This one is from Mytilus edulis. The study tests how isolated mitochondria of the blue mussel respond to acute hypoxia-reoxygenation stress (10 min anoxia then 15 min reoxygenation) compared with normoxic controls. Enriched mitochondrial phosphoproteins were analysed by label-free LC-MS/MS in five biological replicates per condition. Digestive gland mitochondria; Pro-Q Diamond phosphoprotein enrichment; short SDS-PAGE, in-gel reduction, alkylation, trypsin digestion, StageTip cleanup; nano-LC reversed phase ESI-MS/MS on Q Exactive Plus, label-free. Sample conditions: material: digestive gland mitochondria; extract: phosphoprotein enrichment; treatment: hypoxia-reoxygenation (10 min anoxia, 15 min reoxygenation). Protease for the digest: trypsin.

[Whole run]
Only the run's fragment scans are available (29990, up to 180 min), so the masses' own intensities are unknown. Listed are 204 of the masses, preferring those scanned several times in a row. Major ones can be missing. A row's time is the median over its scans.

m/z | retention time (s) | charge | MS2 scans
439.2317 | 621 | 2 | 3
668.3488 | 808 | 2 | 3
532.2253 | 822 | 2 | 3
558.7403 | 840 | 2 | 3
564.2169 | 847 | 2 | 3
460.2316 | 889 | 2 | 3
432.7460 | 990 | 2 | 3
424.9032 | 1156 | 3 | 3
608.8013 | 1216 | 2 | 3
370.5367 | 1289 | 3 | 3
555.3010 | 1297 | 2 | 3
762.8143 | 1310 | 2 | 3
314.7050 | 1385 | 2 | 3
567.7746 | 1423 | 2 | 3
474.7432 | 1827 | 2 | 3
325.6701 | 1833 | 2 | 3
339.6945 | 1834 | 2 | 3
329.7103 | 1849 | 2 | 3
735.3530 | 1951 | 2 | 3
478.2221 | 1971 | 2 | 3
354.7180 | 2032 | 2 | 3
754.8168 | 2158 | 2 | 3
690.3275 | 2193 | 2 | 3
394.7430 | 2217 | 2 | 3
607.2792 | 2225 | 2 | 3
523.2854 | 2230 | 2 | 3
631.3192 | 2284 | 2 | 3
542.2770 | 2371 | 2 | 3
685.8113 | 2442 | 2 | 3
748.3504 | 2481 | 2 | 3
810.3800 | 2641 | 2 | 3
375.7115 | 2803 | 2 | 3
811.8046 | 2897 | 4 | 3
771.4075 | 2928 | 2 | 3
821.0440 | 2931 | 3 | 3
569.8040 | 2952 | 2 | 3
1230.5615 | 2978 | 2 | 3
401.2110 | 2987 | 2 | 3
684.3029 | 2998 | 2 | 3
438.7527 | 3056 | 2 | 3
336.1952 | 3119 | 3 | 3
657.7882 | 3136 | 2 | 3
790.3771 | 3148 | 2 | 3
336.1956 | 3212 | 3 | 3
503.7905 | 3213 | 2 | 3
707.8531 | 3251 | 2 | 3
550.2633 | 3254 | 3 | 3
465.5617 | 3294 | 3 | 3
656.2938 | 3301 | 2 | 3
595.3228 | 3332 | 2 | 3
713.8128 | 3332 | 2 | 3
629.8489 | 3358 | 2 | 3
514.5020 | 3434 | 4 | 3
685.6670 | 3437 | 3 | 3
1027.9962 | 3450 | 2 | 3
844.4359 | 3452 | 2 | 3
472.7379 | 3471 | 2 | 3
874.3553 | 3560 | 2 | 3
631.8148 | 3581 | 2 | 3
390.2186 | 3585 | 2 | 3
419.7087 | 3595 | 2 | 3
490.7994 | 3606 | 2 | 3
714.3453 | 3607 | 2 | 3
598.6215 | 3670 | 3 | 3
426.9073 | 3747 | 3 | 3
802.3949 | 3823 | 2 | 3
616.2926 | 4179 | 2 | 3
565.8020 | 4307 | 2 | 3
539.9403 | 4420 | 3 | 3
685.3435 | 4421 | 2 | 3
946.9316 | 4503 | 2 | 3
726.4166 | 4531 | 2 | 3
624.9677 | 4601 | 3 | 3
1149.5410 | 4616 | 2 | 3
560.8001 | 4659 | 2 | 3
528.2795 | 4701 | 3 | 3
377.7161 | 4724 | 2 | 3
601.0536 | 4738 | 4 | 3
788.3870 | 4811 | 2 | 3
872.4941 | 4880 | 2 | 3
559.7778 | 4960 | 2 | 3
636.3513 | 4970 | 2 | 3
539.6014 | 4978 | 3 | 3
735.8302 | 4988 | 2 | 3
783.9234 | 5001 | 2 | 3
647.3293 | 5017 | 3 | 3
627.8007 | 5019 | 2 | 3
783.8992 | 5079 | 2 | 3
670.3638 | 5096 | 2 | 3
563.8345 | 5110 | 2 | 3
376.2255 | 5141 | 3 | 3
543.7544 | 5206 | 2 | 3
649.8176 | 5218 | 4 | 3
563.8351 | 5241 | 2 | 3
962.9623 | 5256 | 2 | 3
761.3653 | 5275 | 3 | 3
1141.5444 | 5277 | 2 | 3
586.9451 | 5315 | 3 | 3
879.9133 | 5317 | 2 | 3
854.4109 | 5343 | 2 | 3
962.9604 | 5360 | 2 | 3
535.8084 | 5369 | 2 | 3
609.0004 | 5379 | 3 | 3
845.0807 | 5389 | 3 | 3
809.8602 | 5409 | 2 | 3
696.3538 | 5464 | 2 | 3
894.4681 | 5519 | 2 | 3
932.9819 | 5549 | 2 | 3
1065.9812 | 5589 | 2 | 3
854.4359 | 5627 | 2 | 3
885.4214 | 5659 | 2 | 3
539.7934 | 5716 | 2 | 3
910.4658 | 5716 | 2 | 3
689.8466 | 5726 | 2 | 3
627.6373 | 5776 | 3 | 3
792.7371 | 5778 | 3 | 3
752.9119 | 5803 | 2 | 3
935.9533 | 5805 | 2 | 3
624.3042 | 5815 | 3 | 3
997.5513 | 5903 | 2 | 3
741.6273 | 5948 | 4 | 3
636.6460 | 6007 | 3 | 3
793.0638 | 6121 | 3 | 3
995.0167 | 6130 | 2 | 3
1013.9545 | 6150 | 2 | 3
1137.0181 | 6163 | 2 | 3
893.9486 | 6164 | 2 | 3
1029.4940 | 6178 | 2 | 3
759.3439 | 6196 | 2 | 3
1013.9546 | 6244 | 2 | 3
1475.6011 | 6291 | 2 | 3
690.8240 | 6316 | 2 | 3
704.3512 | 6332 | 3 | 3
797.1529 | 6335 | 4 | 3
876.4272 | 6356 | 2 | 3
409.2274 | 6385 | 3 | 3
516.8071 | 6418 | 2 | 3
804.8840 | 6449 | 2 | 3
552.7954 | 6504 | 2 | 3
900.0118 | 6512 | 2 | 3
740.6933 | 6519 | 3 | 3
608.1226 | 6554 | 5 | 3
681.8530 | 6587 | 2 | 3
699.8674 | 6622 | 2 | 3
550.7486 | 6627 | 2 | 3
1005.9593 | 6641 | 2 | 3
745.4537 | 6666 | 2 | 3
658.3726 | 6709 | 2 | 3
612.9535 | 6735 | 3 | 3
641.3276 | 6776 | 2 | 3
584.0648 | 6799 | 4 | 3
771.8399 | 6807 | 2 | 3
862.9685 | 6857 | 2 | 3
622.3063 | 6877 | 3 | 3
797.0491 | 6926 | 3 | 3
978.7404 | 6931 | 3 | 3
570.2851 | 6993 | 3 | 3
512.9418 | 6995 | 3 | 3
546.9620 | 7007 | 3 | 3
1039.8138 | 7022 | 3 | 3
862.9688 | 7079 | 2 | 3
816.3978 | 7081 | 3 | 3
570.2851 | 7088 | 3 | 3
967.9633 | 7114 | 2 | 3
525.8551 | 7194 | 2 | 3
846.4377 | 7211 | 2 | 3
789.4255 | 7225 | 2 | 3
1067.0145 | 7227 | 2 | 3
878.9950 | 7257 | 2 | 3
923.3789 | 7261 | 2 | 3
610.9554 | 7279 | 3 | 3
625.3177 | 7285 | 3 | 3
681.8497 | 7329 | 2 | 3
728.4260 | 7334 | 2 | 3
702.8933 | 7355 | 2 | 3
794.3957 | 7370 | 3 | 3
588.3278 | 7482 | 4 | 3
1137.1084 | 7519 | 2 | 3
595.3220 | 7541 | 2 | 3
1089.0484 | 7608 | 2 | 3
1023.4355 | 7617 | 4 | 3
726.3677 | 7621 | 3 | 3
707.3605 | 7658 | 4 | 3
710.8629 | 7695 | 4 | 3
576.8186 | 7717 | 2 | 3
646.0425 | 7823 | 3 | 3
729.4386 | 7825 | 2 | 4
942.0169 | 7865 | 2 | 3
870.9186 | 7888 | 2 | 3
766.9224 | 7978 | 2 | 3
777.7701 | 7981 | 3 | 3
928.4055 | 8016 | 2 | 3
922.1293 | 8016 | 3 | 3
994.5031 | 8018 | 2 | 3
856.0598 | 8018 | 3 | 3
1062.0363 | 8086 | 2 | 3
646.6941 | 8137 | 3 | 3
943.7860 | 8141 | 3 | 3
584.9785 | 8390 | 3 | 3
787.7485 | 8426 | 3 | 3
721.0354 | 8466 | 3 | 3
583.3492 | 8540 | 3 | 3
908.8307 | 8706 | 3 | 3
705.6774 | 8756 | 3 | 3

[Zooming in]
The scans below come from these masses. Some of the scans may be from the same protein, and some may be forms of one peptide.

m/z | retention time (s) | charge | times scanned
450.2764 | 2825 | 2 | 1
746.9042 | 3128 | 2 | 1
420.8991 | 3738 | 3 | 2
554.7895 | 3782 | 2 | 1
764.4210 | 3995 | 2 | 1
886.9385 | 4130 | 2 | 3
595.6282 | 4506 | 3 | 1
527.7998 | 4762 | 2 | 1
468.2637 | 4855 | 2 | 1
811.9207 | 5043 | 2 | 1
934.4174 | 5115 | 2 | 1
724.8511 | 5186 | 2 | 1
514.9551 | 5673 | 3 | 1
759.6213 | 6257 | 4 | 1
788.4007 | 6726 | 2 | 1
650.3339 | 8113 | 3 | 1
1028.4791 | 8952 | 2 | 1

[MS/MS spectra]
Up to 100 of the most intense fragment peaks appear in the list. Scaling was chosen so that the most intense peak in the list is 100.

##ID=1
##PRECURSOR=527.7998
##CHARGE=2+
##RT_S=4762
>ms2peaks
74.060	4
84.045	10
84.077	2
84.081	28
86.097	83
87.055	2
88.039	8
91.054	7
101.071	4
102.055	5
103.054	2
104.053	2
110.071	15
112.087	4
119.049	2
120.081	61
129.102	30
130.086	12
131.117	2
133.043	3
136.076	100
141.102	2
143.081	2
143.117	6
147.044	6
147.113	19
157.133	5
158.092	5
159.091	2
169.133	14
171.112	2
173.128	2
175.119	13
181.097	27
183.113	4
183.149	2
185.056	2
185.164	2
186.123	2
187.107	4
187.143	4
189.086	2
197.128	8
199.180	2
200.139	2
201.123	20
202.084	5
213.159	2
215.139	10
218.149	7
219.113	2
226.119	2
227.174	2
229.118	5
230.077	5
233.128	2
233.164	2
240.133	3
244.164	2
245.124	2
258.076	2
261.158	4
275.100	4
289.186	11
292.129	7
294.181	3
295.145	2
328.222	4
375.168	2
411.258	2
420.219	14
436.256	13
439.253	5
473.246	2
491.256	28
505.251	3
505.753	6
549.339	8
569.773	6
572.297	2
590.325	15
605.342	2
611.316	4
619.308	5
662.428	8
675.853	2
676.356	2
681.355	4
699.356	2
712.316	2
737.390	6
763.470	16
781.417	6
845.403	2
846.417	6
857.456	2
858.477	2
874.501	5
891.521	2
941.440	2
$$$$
Peptide: YQTLLFAAK [99%]
What each peak is: 74.06 (T immonium); 84.05 (Q-17 immonium); 84.08 (K-17 immonium); 86.10 (L/I immonium); 101.07 (Q immonium); 120.08 (F immonium); 129.10 (y1-18); 130.09 (y1-17); 136.08 (Y immonium); 143.08 (int(AA)); 147.11 (y1); 187.14 (int(TL-28)); 197.13 (int(TL-18)); 199.18 (int(LL-28)); 200.14 (y2-18); 201.12 (y2-17); 215.14 (int(TL)); 218.15 (y2); 219.11 (int(FA)); 227.17 (int(LL)); 233.16 (int(LF-28)); 261.16 (int(LF)); 275.10 (b2-17); 289.19 (y3); 292.13 (b2); 328.22 (int(TLL)); 375.17 (b3-18); 436.26 (y4); 549.34 (y5); 662.43 (y6); 763.47 (y7); 874.50 (y8-17); 891.52 (y8)
Probably co-isolated: EKQEAIFFVAGTSR (3+), giving 175.12 (y1); 420.22 (y4); 491.26 (y5); 590.33 (y6); 737.39 (y7)

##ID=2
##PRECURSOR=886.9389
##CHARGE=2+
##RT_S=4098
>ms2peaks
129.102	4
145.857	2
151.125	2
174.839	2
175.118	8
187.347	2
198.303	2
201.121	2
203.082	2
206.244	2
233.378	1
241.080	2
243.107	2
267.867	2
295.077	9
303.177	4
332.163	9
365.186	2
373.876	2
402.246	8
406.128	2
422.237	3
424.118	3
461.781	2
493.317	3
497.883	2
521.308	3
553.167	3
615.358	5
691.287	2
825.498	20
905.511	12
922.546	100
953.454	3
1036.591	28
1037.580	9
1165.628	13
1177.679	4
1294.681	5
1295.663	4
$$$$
Peptide: ALM(ox)M(ox)EENPPLNVVQR [99%]
What each peak is: 175.12 (y1); 295.08 (int(M(ox)M(ox))); 303.18 (y2); 332.16 (b3); 402.25 (y3); 406.13 (int(M(ox)EE)); 422.24 (int(NPPL)); 424.12 (int(M(ox)M(ox)E)); 461.78 (y8^2); 521.31 (int(PPLNV)); 615.36 (y5); 825.50 (y7); 905.51 (y8-17); 922.55 (y8); 1036.59 (y9); 1165.63 (y10); 1294.68 (y11)

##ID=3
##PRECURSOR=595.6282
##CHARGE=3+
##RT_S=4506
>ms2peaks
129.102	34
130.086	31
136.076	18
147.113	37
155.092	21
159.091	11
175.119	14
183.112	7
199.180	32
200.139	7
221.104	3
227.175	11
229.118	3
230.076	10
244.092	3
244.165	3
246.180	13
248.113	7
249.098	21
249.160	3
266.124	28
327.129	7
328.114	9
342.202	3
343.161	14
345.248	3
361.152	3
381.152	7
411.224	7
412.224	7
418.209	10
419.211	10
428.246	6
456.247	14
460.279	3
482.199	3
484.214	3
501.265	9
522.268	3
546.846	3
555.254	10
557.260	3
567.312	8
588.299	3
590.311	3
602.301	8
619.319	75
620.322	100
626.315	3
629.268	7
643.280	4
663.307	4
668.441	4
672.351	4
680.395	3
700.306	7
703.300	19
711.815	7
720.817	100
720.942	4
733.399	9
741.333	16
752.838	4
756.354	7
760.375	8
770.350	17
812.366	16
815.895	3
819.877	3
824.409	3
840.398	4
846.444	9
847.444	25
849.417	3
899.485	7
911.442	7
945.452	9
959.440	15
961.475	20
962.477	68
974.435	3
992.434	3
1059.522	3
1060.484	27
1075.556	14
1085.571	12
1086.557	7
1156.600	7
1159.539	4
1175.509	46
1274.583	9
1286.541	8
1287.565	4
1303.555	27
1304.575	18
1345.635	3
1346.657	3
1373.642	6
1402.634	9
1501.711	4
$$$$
Peptide: HQDTFAWARPDDVVK [99%]
What each peak is: 129.10 (y1-18); 130.09 (y1-17); 147.11 (y1); 159.09 (W immonium); 246.18 (y2); 248.11 (b2-18); 249.10 (b2-17); 266.12 (b2); 328.11 (int(PDD)); 345.25 (y3); 381.15 (b3); 460.28 (y4); 482.20 (b4); 484.21 (int(RPDD)); 557.26 (b9^2); 629.27 (b5); 663.31 (b11^2); 672.35 (y6); 700.31 (b6); 711.82 (b12-18^2); 720.82 (b12^2); 760.38 (y13^2); 770.35 (b13^2); 815.90 (y14-17^2); 819.88 (b14^2); 824.41 (y14^2); 899.49 (y8); 1085.57 (y9); 1156.60 (y10)

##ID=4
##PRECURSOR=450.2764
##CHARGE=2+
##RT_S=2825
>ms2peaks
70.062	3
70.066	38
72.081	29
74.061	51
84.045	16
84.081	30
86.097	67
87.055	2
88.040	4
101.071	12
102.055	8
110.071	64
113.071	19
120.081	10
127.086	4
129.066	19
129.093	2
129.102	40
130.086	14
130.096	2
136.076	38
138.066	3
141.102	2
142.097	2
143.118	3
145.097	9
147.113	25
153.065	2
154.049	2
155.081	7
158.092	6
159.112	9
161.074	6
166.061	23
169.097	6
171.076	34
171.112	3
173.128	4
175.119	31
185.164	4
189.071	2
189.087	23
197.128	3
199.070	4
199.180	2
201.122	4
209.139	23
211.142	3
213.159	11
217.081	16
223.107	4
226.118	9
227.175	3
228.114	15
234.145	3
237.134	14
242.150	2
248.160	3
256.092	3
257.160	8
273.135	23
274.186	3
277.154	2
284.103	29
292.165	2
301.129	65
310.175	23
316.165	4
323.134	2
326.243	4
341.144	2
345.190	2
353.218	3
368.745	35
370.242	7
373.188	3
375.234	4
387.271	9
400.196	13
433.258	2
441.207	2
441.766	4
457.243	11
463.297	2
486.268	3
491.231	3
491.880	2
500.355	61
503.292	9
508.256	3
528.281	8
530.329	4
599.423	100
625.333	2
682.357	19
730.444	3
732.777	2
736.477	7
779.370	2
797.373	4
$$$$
Peptide: YHVLLVR [99%]
What each peak is: 72.08 (V immonium); 86.10 (L/I immonium); 110.07 (H immonium); 136.08 (Y immonium); 158.09 (y1-17); 175.12 (y1); 185.16 (int(VL-28)); 199.18 (int(LL-28)); 209.14 (int(HV-28)); 213.16 (int(VL)); 227.18 (int(LL)); 237.13 (int(HV)); 257.16 (y2-17); 273.14 (a2); 274.19 (y2); 301.13 (b2); 326.24 (int(VLL)); 368.75 (y6^2); 370.24 (y3-17); 387.27 (y3); 400.20 (b3); 441.77 (parent-17^2); 500.36 (y4); 599.42 (y5); 736.48 (y6)
Probably co-isolated: TDGPAFYK (2+), giving 147.11 (y1); 217.08 (b2); 310.18 (y2); 457.24 (y3); 528.28 (y4); 625.33 (y5); 682.36 (y6)

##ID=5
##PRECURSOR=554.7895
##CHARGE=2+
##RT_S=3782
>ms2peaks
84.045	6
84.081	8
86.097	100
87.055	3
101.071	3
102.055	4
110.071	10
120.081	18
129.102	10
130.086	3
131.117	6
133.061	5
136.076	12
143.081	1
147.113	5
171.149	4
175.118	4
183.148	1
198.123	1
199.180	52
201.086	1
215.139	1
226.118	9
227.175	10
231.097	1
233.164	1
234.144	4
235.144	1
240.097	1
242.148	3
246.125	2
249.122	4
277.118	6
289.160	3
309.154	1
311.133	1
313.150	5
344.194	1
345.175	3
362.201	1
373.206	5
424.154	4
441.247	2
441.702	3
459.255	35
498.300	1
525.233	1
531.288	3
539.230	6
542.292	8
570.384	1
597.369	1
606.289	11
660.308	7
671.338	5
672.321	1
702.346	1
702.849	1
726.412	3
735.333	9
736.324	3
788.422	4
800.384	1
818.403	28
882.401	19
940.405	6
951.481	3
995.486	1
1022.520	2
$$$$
Peptide: LIFEM(ox)PQSK [99%]
What each peak is: 84.05 (E-18 immonium); 84.08 (K-17 immonium); 86.10 (L/I immonium); 101.07 (Q immonium); 102.06 (E immonium); 120.08 (F immonium); 129.10 (y1-18); 130.09 (y1-17); 147.11 (y1); 198.12 (int(PQ-28)); 199.18 (a2); 226.12 (int(PQ)); 227.18 (b2); 234.14 (y2); 249.12 (int(FE-28)); 277.12 (int(FE)); 313.15 (int(PQS)); 344.19 (y3-18); 345.18 (y3-17); 362.20 (y3); 424.15 (int(FEM(ox))); 441.25 (y4-18); 441.70 (y7^2); 459.26 (y4); 542.29 (y5-64); 606.29 (y5); 671.34 (y6-64); 735.33 (y6); 818.40 (y7-64); 882.40 (y7); 995.49 (y8)

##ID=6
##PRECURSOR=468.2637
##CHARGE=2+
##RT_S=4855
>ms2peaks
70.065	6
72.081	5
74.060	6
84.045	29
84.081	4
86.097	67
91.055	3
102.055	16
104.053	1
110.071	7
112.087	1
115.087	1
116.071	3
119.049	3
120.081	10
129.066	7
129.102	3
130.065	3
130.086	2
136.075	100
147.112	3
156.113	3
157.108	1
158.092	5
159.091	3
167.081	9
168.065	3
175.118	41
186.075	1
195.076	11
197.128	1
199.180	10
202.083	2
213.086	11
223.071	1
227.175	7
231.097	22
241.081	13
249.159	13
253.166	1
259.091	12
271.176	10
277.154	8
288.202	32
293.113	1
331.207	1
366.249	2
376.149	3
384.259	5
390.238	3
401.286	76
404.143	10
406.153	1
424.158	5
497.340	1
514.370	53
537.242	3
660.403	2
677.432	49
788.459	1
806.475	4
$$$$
Peptide: EEYLLIR [99%]
What each peak is: 84.05 (E-18 immonium); 86.10 (L/I immonium); 102.06 (a1); 112.09 (R-17 immonium); 136.08 (Y immonium); 157.11 (y1-18); 158.09 (y1-17); 175.12 (y1); 199.18 (int(LL-28)); 227.18 (int(LL)); 231.10 (a2); 241.08 (b2-18); 249.16 (int(YL-28)); 259.09 (b2); 271.18 (y2-17); 277.15 (int(YL)); 288.20 (y2); 293.11 (int(EY)); 384.26 (y3-17); 390.24 (int(YLL)); 401.29 (y3); 404.14 (b3-18); 497.34 (y4-17); 514.37 (y4); 660.40 (y5-17); 677.43 (y5); 788.46 (y6-18); 806.48 (y6)

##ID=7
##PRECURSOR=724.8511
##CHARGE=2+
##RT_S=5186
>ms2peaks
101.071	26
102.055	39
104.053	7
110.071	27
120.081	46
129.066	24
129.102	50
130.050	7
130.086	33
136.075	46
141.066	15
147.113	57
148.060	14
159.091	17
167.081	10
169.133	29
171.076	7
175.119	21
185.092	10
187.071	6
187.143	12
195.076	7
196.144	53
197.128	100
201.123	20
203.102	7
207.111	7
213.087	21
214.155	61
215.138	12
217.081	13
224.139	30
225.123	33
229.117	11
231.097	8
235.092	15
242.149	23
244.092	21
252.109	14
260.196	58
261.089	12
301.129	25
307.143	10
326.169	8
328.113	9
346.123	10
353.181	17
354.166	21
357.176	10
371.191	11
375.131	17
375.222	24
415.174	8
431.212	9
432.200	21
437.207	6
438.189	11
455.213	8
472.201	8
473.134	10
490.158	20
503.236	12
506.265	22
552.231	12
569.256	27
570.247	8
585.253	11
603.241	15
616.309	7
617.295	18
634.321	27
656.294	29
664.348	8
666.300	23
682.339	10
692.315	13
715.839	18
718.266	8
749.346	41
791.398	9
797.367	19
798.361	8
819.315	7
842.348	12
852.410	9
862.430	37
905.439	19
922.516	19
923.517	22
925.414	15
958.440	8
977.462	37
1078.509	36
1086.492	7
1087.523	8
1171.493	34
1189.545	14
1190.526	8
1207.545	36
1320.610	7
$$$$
Peptide: QLETDLDQMDIK [99%]
What each peak is: 101.07 (a1); 102.06 (E immonium); 104.05 (M immonium); 129.10 (y1-18); 130.09 (y1-17); 147.11 (y1); 201.12 (int(DL-28)); 203.10 (int(ET-28)); 213.09 (int(ET-18)); 214.16 (a2); 217.08 (int(TD)); 224.14 (b2-18); 225.12 (b2-17); 229.12 (int(DL)); 231.10 (int(ET)); 242.15 (b2); 244.09 (int(DQ)); 260.20 (y2); 328.11 (int(ETD-18)); 346.12 (int(ETD)); 353.18 (b3-18); 354.17 (b3-17); 357.18 (int(LDQ)); 371.19 (b3); 375.13 (int(DQM)); 375.22 (y3); 455.21 (b4-17); 472.20 (int(DLDQ)); 490.16 (int(DQMD)); 506.27 (y4); 569.26 (b5-18); 616.31 (y5-18); 617.30 (y5-17); 634.32 (y5); 682.34 (b6-18); 715.84 (parent-18^2); 749.35 (y6); 797.37 (b7-18); 862.43 (y7); 925.41 (b8-18); 977.46 (y8); 1078.51 (y9); 1171.49 (b10-18); 1189.55 (y10-18); 1190.53 (y10-17); 1207.55 (y10)

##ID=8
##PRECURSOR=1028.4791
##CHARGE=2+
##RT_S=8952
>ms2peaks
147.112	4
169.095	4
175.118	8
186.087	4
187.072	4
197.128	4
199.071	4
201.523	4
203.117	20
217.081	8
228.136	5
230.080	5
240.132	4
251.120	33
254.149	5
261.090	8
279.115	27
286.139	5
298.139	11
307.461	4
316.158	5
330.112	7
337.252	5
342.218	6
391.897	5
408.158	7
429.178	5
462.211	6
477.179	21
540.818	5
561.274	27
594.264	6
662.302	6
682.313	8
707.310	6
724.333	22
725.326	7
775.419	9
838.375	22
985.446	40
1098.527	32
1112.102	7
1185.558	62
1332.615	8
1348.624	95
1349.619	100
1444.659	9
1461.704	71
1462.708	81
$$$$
Peptide: FMESVIYSLFNYGSNQR at M+1 [65%]; something else [35%]
What each peak is: 175.12 (y1); 199.07 (int(ES-18)); 217.08 (int(ES)); 251.12 (a2); 261.09 (int(ME)); 279.12 (b2); 408.16 (b3); 477.18 (b4-18); 561.27 (y5); 594.26 (b5); 707.31 (y6-17); 724.33 (y6); 838.38 (y7); 985.45 (y8); 1098.53 (y9); 1185.56 (y10); 1348.62 (y11); 1349.62 (y11 13C); 1461.70 (y12); 1462.71 (y12 13C)

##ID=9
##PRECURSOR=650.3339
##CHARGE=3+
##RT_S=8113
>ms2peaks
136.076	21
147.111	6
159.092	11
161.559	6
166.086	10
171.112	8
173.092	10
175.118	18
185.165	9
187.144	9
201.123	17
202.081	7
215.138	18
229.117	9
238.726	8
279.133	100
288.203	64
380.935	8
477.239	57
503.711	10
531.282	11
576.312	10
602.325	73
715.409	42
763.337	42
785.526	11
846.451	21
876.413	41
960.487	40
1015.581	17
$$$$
Peptide: KNNYQDIINMIAQDIR [99%]
What each peak is: 136.08 (Y immonium); 175.12 (y1); 201.12 (int(DI-28)); 229.12 (int(DI)); 288.20 (y2); 531.28 (y4); 602.33 (y5); 715.41 (y6); 763.34 (b6); 846.45 (y7); 876.41 (b7); 960.49 (y8)

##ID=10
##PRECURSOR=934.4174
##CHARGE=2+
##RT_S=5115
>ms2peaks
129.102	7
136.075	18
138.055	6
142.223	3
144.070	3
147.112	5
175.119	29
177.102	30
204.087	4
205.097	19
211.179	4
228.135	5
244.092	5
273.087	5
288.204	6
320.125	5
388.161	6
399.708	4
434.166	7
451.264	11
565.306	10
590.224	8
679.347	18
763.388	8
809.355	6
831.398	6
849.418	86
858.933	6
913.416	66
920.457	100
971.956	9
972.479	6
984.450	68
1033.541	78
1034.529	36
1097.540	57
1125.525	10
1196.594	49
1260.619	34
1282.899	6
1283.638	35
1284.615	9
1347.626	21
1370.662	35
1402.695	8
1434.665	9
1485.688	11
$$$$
Peptide: GFGGDSSYLASM(ox)NNYIR [99%]
What each peak is: 136.08 (Y immonium); 175.12 (y1); 177.10 (a2); 205.10 (b2); 288.20 (y2); 434.17 (b5); 451.26 (y3); 565.31 (y4); 590.22 (b7-18); 679.35 (y5); 809.36 (y6-17); 849.42 (y7-64); 913.42 (y7); 920.46 (y8-64); 984.45 (y8); 1033.54 (y9-64); 1097.54 (y9); 1260.62 (y10); 1283.64 (y11-64); 1347.63 (y11); 1370.66 (y12-64); 1434.67 (y12); 1485.69 (y13-64)

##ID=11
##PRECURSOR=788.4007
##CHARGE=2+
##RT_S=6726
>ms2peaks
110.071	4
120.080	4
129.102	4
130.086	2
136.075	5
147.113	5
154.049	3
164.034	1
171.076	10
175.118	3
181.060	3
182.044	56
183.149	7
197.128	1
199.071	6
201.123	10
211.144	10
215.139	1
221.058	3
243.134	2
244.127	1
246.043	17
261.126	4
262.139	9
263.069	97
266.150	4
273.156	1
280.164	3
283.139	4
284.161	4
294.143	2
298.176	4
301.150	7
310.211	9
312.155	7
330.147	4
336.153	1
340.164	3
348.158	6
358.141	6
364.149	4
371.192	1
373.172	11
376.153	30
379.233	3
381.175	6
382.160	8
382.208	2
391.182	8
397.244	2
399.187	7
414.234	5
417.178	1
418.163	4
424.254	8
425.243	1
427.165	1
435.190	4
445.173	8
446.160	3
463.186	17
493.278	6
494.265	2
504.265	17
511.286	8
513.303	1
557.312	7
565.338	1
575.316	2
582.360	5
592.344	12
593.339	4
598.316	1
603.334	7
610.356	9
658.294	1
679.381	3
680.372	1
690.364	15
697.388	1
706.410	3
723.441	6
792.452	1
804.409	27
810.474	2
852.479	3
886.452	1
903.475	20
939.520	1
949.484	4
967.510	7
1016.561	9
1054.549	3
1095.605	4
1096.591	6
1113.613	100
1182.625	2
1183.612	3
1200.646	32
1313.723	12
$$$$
Peptide: DM(ox)LSPLVNSVIEDK [99%]
What each peak is: 129.10 (y1-18); 130.09 (y1-17); 147.11 (y1); 183.15 (int(PL-28)); 199.07 (b2-64); 201.12 (int(LS)); 211.14 (int(PL)); 215.14 (int(IE-28)); 243.13 (int(IE)); 244.13 (y2-18); 261.13 (int(M(ox)L)); 262.14 (y2); 263.07 (b2); 280.16 (int(LSP-18)); 283.14 (int(VNS-18)); 298.18 (int(LSP)); 301.15 (int(VNS)); 310.21 (int(PLV)); 312.16 (b3-64); 348.16 (a3); 358.14 (b3-18); 373.17 (y3-18); 376.15 (b3); 391.18 (y3); 397.24 (int(SPLV)); 399.19 (b4-64); 414.23 (int(LVNS)); 424.25 (int(PLVN)); 435.19 (a4); 445.17 (b4-18); 463.19 (b4); 504.27 (y4); 511.29 (int(PLVNS)); 557.31 (y10^2); 603.33 (y5); 610.36 (int(PLVNSV)); 690.36 (y6); 804.41 (y7); 886.45 (y8-17); 903.48 (y8); 1016.56 (y9); 1095.61 (y10-18); 1096.59 (y10-17); 1113.61 (y10); 1182.63 (y11-18); 1183.61 (y11-17); 1200.65 (y11); 1313.72 (y12)

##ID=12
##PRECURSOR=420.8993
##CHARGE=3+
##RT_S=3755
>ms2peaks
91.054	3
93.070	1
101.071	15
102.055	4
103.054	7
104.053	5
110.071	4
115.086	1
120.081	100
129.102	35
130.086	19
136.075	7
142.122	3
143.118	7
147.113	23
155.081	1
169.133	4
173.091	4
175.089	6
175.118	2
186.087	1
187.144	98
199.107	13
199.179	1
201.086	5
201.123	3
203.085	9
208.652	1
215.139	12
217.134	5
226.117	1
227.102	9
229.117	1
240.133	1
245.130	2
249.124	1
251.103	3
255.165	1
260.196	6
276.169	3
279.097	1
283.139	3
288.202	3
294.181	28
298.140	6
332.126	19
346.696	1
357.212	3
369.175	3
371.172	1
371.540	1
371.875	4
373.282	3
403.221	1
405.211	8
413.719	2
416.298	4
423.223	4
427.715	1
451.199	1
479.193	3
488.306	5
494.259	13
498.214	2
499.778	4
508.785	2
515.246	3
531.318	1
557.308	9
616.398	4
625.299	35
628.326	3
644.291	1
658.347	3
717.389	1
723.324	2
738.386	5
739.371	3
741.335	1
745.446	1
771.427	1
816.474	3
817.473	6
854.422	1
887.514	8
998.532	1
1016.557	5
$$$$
Peptide: FPEAAEKDILK [99%]
What each peak is: 102.06 (E immonium); 120.08 (F immonium); 129.10 (y1-18); 130.09 (y1-17); 147.11 (y1); 173.09 (int(EA-28)); 187.14 (y3^2); 199.11 (int(PE-28)); 201.09 (int(EA)); 201.12 (int(DI-28)); 217.13 (a2); 227.10 (int(PE)); 229.12 (int(DI)); 245.13 (b2); 260.20 (y2); 298.14 (int(PEA)); 357.21 (int(KDI)); 369.18 (int(PEAA)); 371.88 (y10^3); 373.28 (y3); 488.31 (y4); 499.78 (y9-18^2); 508.79 (y9^2); 557.31 (y10^2); 616.40 (y5); 745.45 (y6); 816.47 (y7); 887.51 (y8); 998.53 (y9-18); 1016.56 (y9)

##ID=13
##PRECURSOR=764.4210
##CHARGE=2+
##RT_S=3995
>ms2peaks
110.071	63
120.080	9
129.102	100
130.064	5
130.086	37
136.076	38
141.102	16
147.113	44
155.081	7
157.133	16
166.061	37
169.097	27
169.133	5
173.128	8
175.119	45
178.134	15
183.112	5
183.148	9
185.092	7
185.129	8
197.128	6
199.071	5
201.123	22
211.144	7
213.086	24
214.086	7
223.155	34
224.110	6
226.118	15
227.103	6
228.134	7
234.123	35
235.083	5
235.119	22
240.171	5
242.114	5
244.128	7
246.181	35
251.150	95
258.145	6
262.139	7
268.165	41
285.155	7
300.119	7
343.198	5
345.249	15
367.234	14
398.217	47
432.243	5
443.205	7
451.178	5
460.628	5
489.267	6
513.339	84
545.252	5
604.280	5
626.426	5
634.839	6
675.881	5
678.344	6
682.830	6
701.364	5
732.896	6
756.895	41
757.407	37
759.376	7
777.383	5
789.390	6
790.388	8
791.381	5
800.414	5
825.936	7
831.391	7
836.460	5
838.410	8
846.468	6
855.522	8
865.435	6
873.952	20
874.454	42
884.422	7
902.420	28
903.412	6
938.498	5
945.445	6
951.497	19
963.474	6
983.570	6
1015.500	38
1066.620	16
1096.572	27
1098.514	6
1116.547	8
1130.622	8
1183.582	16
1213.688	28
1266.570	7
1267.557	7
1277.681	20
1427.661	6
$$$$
Peptide: LHFM(ox)QTQIPAVVK [99%]
What each peak is: 110.07 (H immonium); 120.08 (F immonium); 129.10 (y1-18); 130.09 (y1-17); 147.11 (y1); 223.16 (a2); 246.18 (y2); 251.15 (b2); 268.17 (int(PAV)); 343.20 (int(TQI)); 345.25 (y3); 367.23 (int(PAVV)); 398.22 (b3); 443.21 (b7-17^2); 513.34 (y5); 545.25 (b4); 626.43 (y6); 855.52 (y8); 902.42 (b7); 951.50 (b8-64); 1015.50 (b8); 1066.62 (y10-64); 1130.62 (y10); 1183.58 (b10); 1213.69 (y11-64); 1277.68 (y11)

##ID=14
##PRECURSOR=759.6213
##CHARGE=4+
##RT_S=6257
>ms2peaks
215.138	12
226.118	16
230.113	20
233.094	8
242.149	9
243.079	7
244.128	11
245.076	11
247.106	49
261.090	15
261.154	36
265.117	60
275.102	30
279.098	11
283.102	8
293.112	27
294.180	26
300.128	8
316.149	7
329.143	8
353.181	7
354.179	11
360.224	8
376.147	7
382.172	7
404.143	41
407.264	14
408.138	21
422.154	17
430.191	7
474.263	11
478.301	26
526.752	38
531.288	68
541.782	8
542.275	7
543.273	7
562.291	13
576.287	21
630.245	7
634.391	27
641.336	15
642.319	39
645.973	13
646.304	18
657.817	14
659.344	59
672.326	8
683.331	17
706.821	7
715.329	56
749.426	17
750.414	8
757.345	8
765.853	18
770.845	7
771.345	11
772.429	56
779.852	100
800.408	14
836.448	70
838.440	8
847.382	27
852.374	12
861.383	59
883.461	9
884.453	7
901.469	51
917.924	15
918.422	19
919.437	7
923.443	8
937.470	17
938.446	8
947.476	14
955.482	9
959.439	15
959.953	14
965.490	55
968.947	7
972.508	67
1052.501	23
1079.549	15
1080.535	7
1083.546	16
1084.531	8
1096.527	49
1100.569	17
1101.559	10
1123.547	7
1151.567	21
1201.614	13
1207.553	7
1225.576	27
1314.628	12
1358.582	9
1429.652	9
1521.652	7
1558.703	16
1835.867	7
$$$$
Peptide: SLDKNLEHDVYDEYLTQAEIQGNVNK [99%]
What each peak is: 215.14 (int(LT)); 230.11 (int(TQ)); 242.15 (int(IQ)); 244.13 (y2-17); 245.08 (int(DE)); 261.15 (y2); 265.12 (int(EY-28)); 275.10 (int(EY-18)); 279.10 (int(YD)); 293.11 (int(EY)); 300.13 (int(QGN)); 316.15 (b3); 329.14 (int(QAE)); 360.22 (y3); 408.14 (int(YDE)); 430.19 (int(TQAE)); 474.26 (y4); 526.75 (b9^2); 531.29 (y5); 541.78 (y10-18^2); 542.28 (y10-17^2); 576.29 (b10^2); 642.32 (y6-17); 645.97 (b16^3); 646.30 (b16^3 13C); 657.82 (b11^2); 659.34 (y6); 706.82 (b12-17^2); 715.33 (b12^2); 770.85 (b13-18^2); 771.35 (b13-17^2); 772.43 (y7); 779.85 (b13^2); 800.41 (b7); 852.37 (b14-18^2); 861.38 (b14^2); 883.46 (y8-18); 884.45 (y8-17); 901.47 (y8); 917.92 (b15^2); 918.42 (b15^2 13C); 937.47 (b8); 955.48 (y9-17); 959.44 (b16-18^2); 972.51 (y9); 1052.50 (b9); 1083.55 (y10-17); 1100.57 (y10); 1151.57 (b10); 1201.61 (y11); 1314.63 (b11); 1429.65 (b12); 1558.70 (b13)

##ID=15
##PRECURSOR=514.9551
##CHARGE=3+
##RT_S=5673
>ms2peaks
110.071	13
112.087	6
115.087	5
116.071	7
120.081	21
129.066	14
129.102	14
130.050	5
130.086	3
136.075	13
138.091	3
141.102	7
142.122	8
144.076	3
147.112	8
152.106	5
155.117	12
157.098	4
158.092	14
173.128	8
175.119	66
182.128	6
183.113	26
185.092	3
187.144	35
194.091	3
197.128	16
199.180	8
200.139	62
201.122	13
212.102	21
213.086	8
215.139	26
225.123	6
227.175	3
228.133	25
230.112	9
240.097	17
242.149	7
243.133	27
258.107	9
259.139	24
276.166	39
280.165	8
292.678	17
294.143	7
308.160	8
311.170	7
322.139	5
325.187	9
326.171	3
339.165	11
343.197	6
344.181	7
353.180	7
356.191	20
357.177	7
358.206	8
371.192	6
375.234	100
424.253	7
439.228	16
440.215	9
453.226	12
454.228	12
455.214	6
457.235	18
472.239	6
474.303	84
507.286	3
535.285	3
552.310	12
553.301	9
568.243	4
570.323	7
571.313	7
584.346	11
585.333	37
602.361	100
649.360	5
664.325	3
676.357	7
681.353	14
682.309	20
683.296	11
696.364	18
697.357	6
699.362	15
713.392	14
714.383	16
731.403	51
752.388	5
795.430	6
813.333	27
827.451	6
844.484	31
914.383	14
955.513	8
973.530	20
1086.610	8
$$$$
Peptide: NLQTLELEQVVTR [99%]
What each peak is: 112.09 (R-17 immonium); 158.09 (y1-17); 173.13 (int(VT-28)); 175.12 (y1); 183.11 (int(VT-18)); 187.14 (int(TL-28)); 197.13 (int(TL-18)); 200.14 (a2); 201.12 (int(VT)); 212.10 (int(QT-18)); 215.14 (int(TL)); 225.12 (int(LE-18)); 228.13 (b2); 230.11 (int(QT)); 240.10 (int(EQ-18)); 242.15 (int(LQ)); 243.13 (int(LE)); 258.11 (int(EQ)); 259.14 (y2-17); 276.17 (y2); 292.68 (y5-18^2); 325.19 (int(LQT-18)); 326.17 (int(TLE-18)); 339.17 (b3-17); 343.20 (int(LQT)); 344.18 (int(TLE)); 353.18 (int(LEQ-18)); 356.19 (b3); 357.18 (int(EQV)); 358.21 (y3-17); 371.19 (int(LEQ)); 375.23 (y3); 439.23 (b4-18); 440.22 (b4-17); 457.24 (b4); 472.24 (int(QTLE)); 474.30 (y4); 552.31 (b5-18); 553.30 (b5-17); 570.32 (b5); 584.35 (y5-18); 585.33 (y5-17); 602.36 (y5); 649.36 (y11-18^2); 681.35 (b6-18); 699.36 (b6); 713.39 (y6-18); 714.38 (y6-17); 731.40 (y6); 844.48 (y7); 955.51 (y8-18); 973.53 (y8); 1086.61 (y9)

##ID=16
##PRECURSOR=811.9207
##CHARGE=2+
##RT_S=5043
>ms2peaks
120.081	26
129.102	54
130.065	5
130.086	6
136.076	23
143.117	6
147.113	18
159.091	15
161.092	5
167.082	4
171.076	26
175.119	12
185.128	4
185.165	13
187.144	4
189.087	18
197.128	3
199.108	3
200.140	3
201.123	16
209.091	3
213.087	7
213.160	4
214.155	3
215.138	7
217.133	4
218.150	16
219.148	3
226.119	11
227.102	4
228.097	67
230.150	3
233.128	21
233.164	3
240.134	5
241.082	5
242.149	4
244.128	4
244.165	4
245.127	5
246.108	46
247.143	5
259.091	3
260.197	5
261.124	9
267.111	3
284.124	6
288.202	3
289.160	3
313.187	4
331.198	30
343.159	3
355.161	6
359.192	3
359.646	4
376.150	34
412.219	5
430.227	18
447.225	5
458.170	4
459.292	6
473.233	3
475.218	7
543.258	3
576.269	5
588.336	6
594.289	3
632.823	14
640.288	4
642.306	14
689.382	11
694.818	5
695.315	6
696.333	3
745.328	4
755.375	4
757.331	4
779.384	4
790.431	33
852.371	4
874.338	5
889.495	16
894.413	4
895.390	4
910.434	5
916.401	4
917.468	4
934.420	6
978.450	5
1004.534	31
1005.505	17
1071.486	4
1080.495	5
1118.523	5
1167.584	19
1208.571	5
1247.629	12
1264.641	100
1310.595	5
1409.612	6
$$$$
Peptide: TSGLPYDVTTEQALK [99%]
What each peak is: 129.10 (y1-18); 130.09 (y1-17); 136.08 (Y immonium); 147.11 (y1); 161.09 (a2); 171.08 (b2-18); 185.13 (int(AL)); 189.09 (b2); 201.12 (int(VT)); 228.10 (b3-18); 233.13 (int(PY-28)); 246.11 (b3); 260.20 (y2); 261.12 (int(PY)); 313.19 (int(QAL)); 331.20 (a4); 359.19 (b4); 376.15 (int(PYD)); 459.29 (y4); 475.22 (int(PYDV)); 576.27 (int(PYDVT)); 588.34 (y5); 632.82 (y11^2); 689.38 (y6); 790.43 (y7); 889.50 (y8); 1167.58 (y10); 1264.64 (y11)

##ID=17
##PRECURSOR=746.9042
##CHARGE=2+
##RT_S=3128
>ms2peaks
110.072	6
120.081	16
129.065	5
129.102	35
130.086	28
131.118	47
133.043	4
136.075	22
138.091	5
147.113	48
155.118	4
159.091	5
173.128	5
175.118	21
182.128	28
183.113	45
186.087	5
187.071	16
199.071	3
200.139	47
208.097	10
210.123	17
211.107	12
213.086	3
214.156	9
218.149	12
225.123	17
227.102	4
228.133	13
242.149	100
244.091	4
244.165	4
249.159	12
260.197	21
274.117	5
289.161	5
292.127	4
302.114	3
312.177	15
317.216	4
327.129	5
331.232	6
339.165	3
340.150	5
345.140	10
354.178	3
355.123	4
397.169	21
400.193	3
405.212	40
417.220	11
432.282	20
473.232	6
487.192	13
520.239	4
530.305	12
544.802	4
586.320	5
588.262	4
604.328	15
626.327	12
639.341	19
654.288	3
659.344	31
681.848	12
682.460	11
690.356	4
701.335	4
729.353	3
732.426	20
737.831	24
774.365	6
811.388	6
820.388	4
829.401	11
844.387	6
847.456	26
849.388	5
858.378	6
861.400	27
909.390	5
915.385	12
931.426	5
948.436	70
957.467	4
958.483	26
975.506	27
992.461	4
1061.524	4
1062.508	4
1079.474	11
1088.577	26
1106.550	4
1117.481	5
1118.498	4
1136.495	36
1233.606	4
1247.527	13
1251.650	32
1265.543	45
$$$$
Peptide: LQYLQDKGDTAIK [99%]
What each peak is: 129.10 (y1-18); 130.09 (y1-17); 136.08 (Y immonium); 147.11 (y1); 214.16 (a2); 225.12 (b2-17); 242.15 (b2); 260.20 (y2); 331.23 (y3); 345.14 (int(GDTA)); 405.21 (b3); 432.28 (y4); 520.24 (int(YLQD)); 544.80 (y10^2); 586.32 (y6-18); 604.33 (y6); 626.33 (y11^2); 681.85 (y12-17^2); 690.36 (y12^2); 732.43 (y7); 847.46 (y8); 958.48 (y9-17); 975.51 (y9); 1061.52 (b9); 1088.58 (y10); 1233.61 (b11); 1251.65 (y11)

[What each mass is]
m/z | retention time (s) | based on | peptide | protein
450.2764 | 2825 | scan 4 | YHVLLVR | Ras GTPase-activating-like protein IQGAP1,Ras GTPase-activating-like protein IQGAP3,Ras GTPase-activating-like protein IQGAP2 (A0A8S3S8P5)
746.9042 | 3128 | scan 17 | LQYLQDKGDTAIK | Ras GTPase-activating-like protein IQGAP1,Ras GTPase-activating-like protein IQGAP3,Ras GTPase-activating-like protein IQGAP2 (A0A8S3S8P5)
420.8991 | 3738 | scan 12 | FPEAAEKDILK | Ras GTPase-activating-like protein IQGAP1,Ras GTPase-activating-like protein IQGAP3,Ras GTPase-activating-like protein IQGAP2 (A0A8S3S8P5)
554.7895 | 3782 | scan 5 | LIFEM(ox)PQSK | Ras GTPase-activating-like protein IQGAP1,Ras GTPase-activating-like protein IQGAP3,Ras GTPase-activating-like protein IQGAP2 (A0A8S3S8P5)
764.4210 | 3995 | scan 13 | LHFM(ox)QTQIPAVVK | Ras GTPase-activating-like protein IQGAP1,Ras GTPase-activating-like protein IQGAP3,Ras GTPase-activating-like protein IQGAP2 (A0A8S3S8P5)
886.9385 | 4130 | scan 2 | ALM(ox)M(ox)EENPPLNVVQR | Ras GTPase-activating-like protein IQGAP1,Ras GTPase-activating-like protein IQGAP3,Ras GTPase-activating-like protein IQGAP2 (A0A8S3S8P5)
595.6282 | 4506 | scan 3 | HQDTFAWARPDDVVK | Ras GTPase-activating-like protein IQGAP1,Ras GTPase-activating-like protein IQGAP3,Ras GTPase-activating-like protein IQGAP2 (A0A8S3S8P5)
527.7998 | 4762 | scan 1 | YQTLLFAAK | Ras GTPase-activating-like protein IQGAP1,Ras GTPase-activating-like protein IQGAP3,Ras GTPase-activating-like protein IQGAP2 (A0A8S3S8P5)
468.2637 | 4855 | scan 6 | EEYLLIR | Ras GTPase-activating-like protein IQGAP1,Ras GTPase-activating-like protein IQGAP3,Ras GTPase-activating-like protein IQGAP2 (A0A8S3S8P5)
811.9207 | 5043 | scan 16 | TSGLPYDVTTEQALK | Ras GTPase-activating-like protein IQGAP1,Ras GTPase-activating-like protein IQGAP3,Ras GTPase-activating-like protein IQGAP2 (A0A8S3S8P5)
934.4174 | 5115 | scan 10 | GFGGDSSYLASM(ox)NNYIR | Ras GTPase-activating-like protein IQGAP1,Ras GTPase-activating-like protein IQGAP3,Ras GTPase-activating-like protein IQGAP2 (A0A8S3S8P5)
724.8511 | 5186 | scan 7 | QLETDLDQMDIK | Ras GTPase-activating-like protein IQGAP1,Ras GTPase-activating-like protein IQGAP3,Ras GTPase-activating-like protein IQGAP2 (A0A8S3S8P5)
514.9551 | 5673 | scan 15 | NLQTLELEQVVTR | Ras GTPase-activating-like protein IQGAP1,Ras GTPase-activating-like protein IQGAP3,Ras GTPase-activating-like protein IQGAP2 (A0A8S3S8P5)
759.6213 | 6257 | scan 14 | SLDKNLEHDVYDEYLTQAEIQGNVNK | Ras GTPase-activating-like protein IQGAP1,Ras GTPase-activating-like protein IQGAP3,Ras GTPase-activating-like protein IQGAP2 (A0A8S3S8P5)
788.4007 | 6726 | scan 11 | DM(ox)LSPLVNSVIEDK | Ras GTPase-activating-like protein IQGAP1,Ras GTPase-activating-like protein IQGAP3,Ras GTPase-activating-like protein IQGAP2 (A0A8S3S8P5)
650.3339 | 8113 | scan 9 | KNNYQDIINMIAQDIR | Ras GTPase-activating-like protein IQGAP1,Ras GTPase-activating-like protein IQGAP3,Ras GTPase-activating-like protein IQGAP2 (A0A8S3S8P5)
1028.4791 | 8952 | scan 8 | FMESVIYSLFNYGSNQR at M+1 (uncertain) | Ras GTPase-activating-like protein IQGAP1,Ras GTPase-activating-like protein IQGAP3,Ras GTPase-activating-like protein IQGAP2 (A0A8S3S8P5), if the peptide is right

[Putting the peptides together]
- Scans 1, 2, 3, 4, 5, 6, 7, 9, 10, 11, 12, 13, 14, 15, 16 and 17: 16 peptides of Ras GTPase-activating-like protein IQGAP1,Ras GTPase-activating-like protein IQGAP3,Ras GTPase-activating-like protein IQGAP2 (MEDL_30399, A0A8S3S8P5). These scans cover residues 114-122, 153-178, 388-394, 492-506, 560-572, 590-602, 648-662, 696-707, 772-780, 801-807, 853-866, 892-906, 941-951, 1006-1022 and 1233-1261 of its 1441 residues. Scan 8 may belong here too.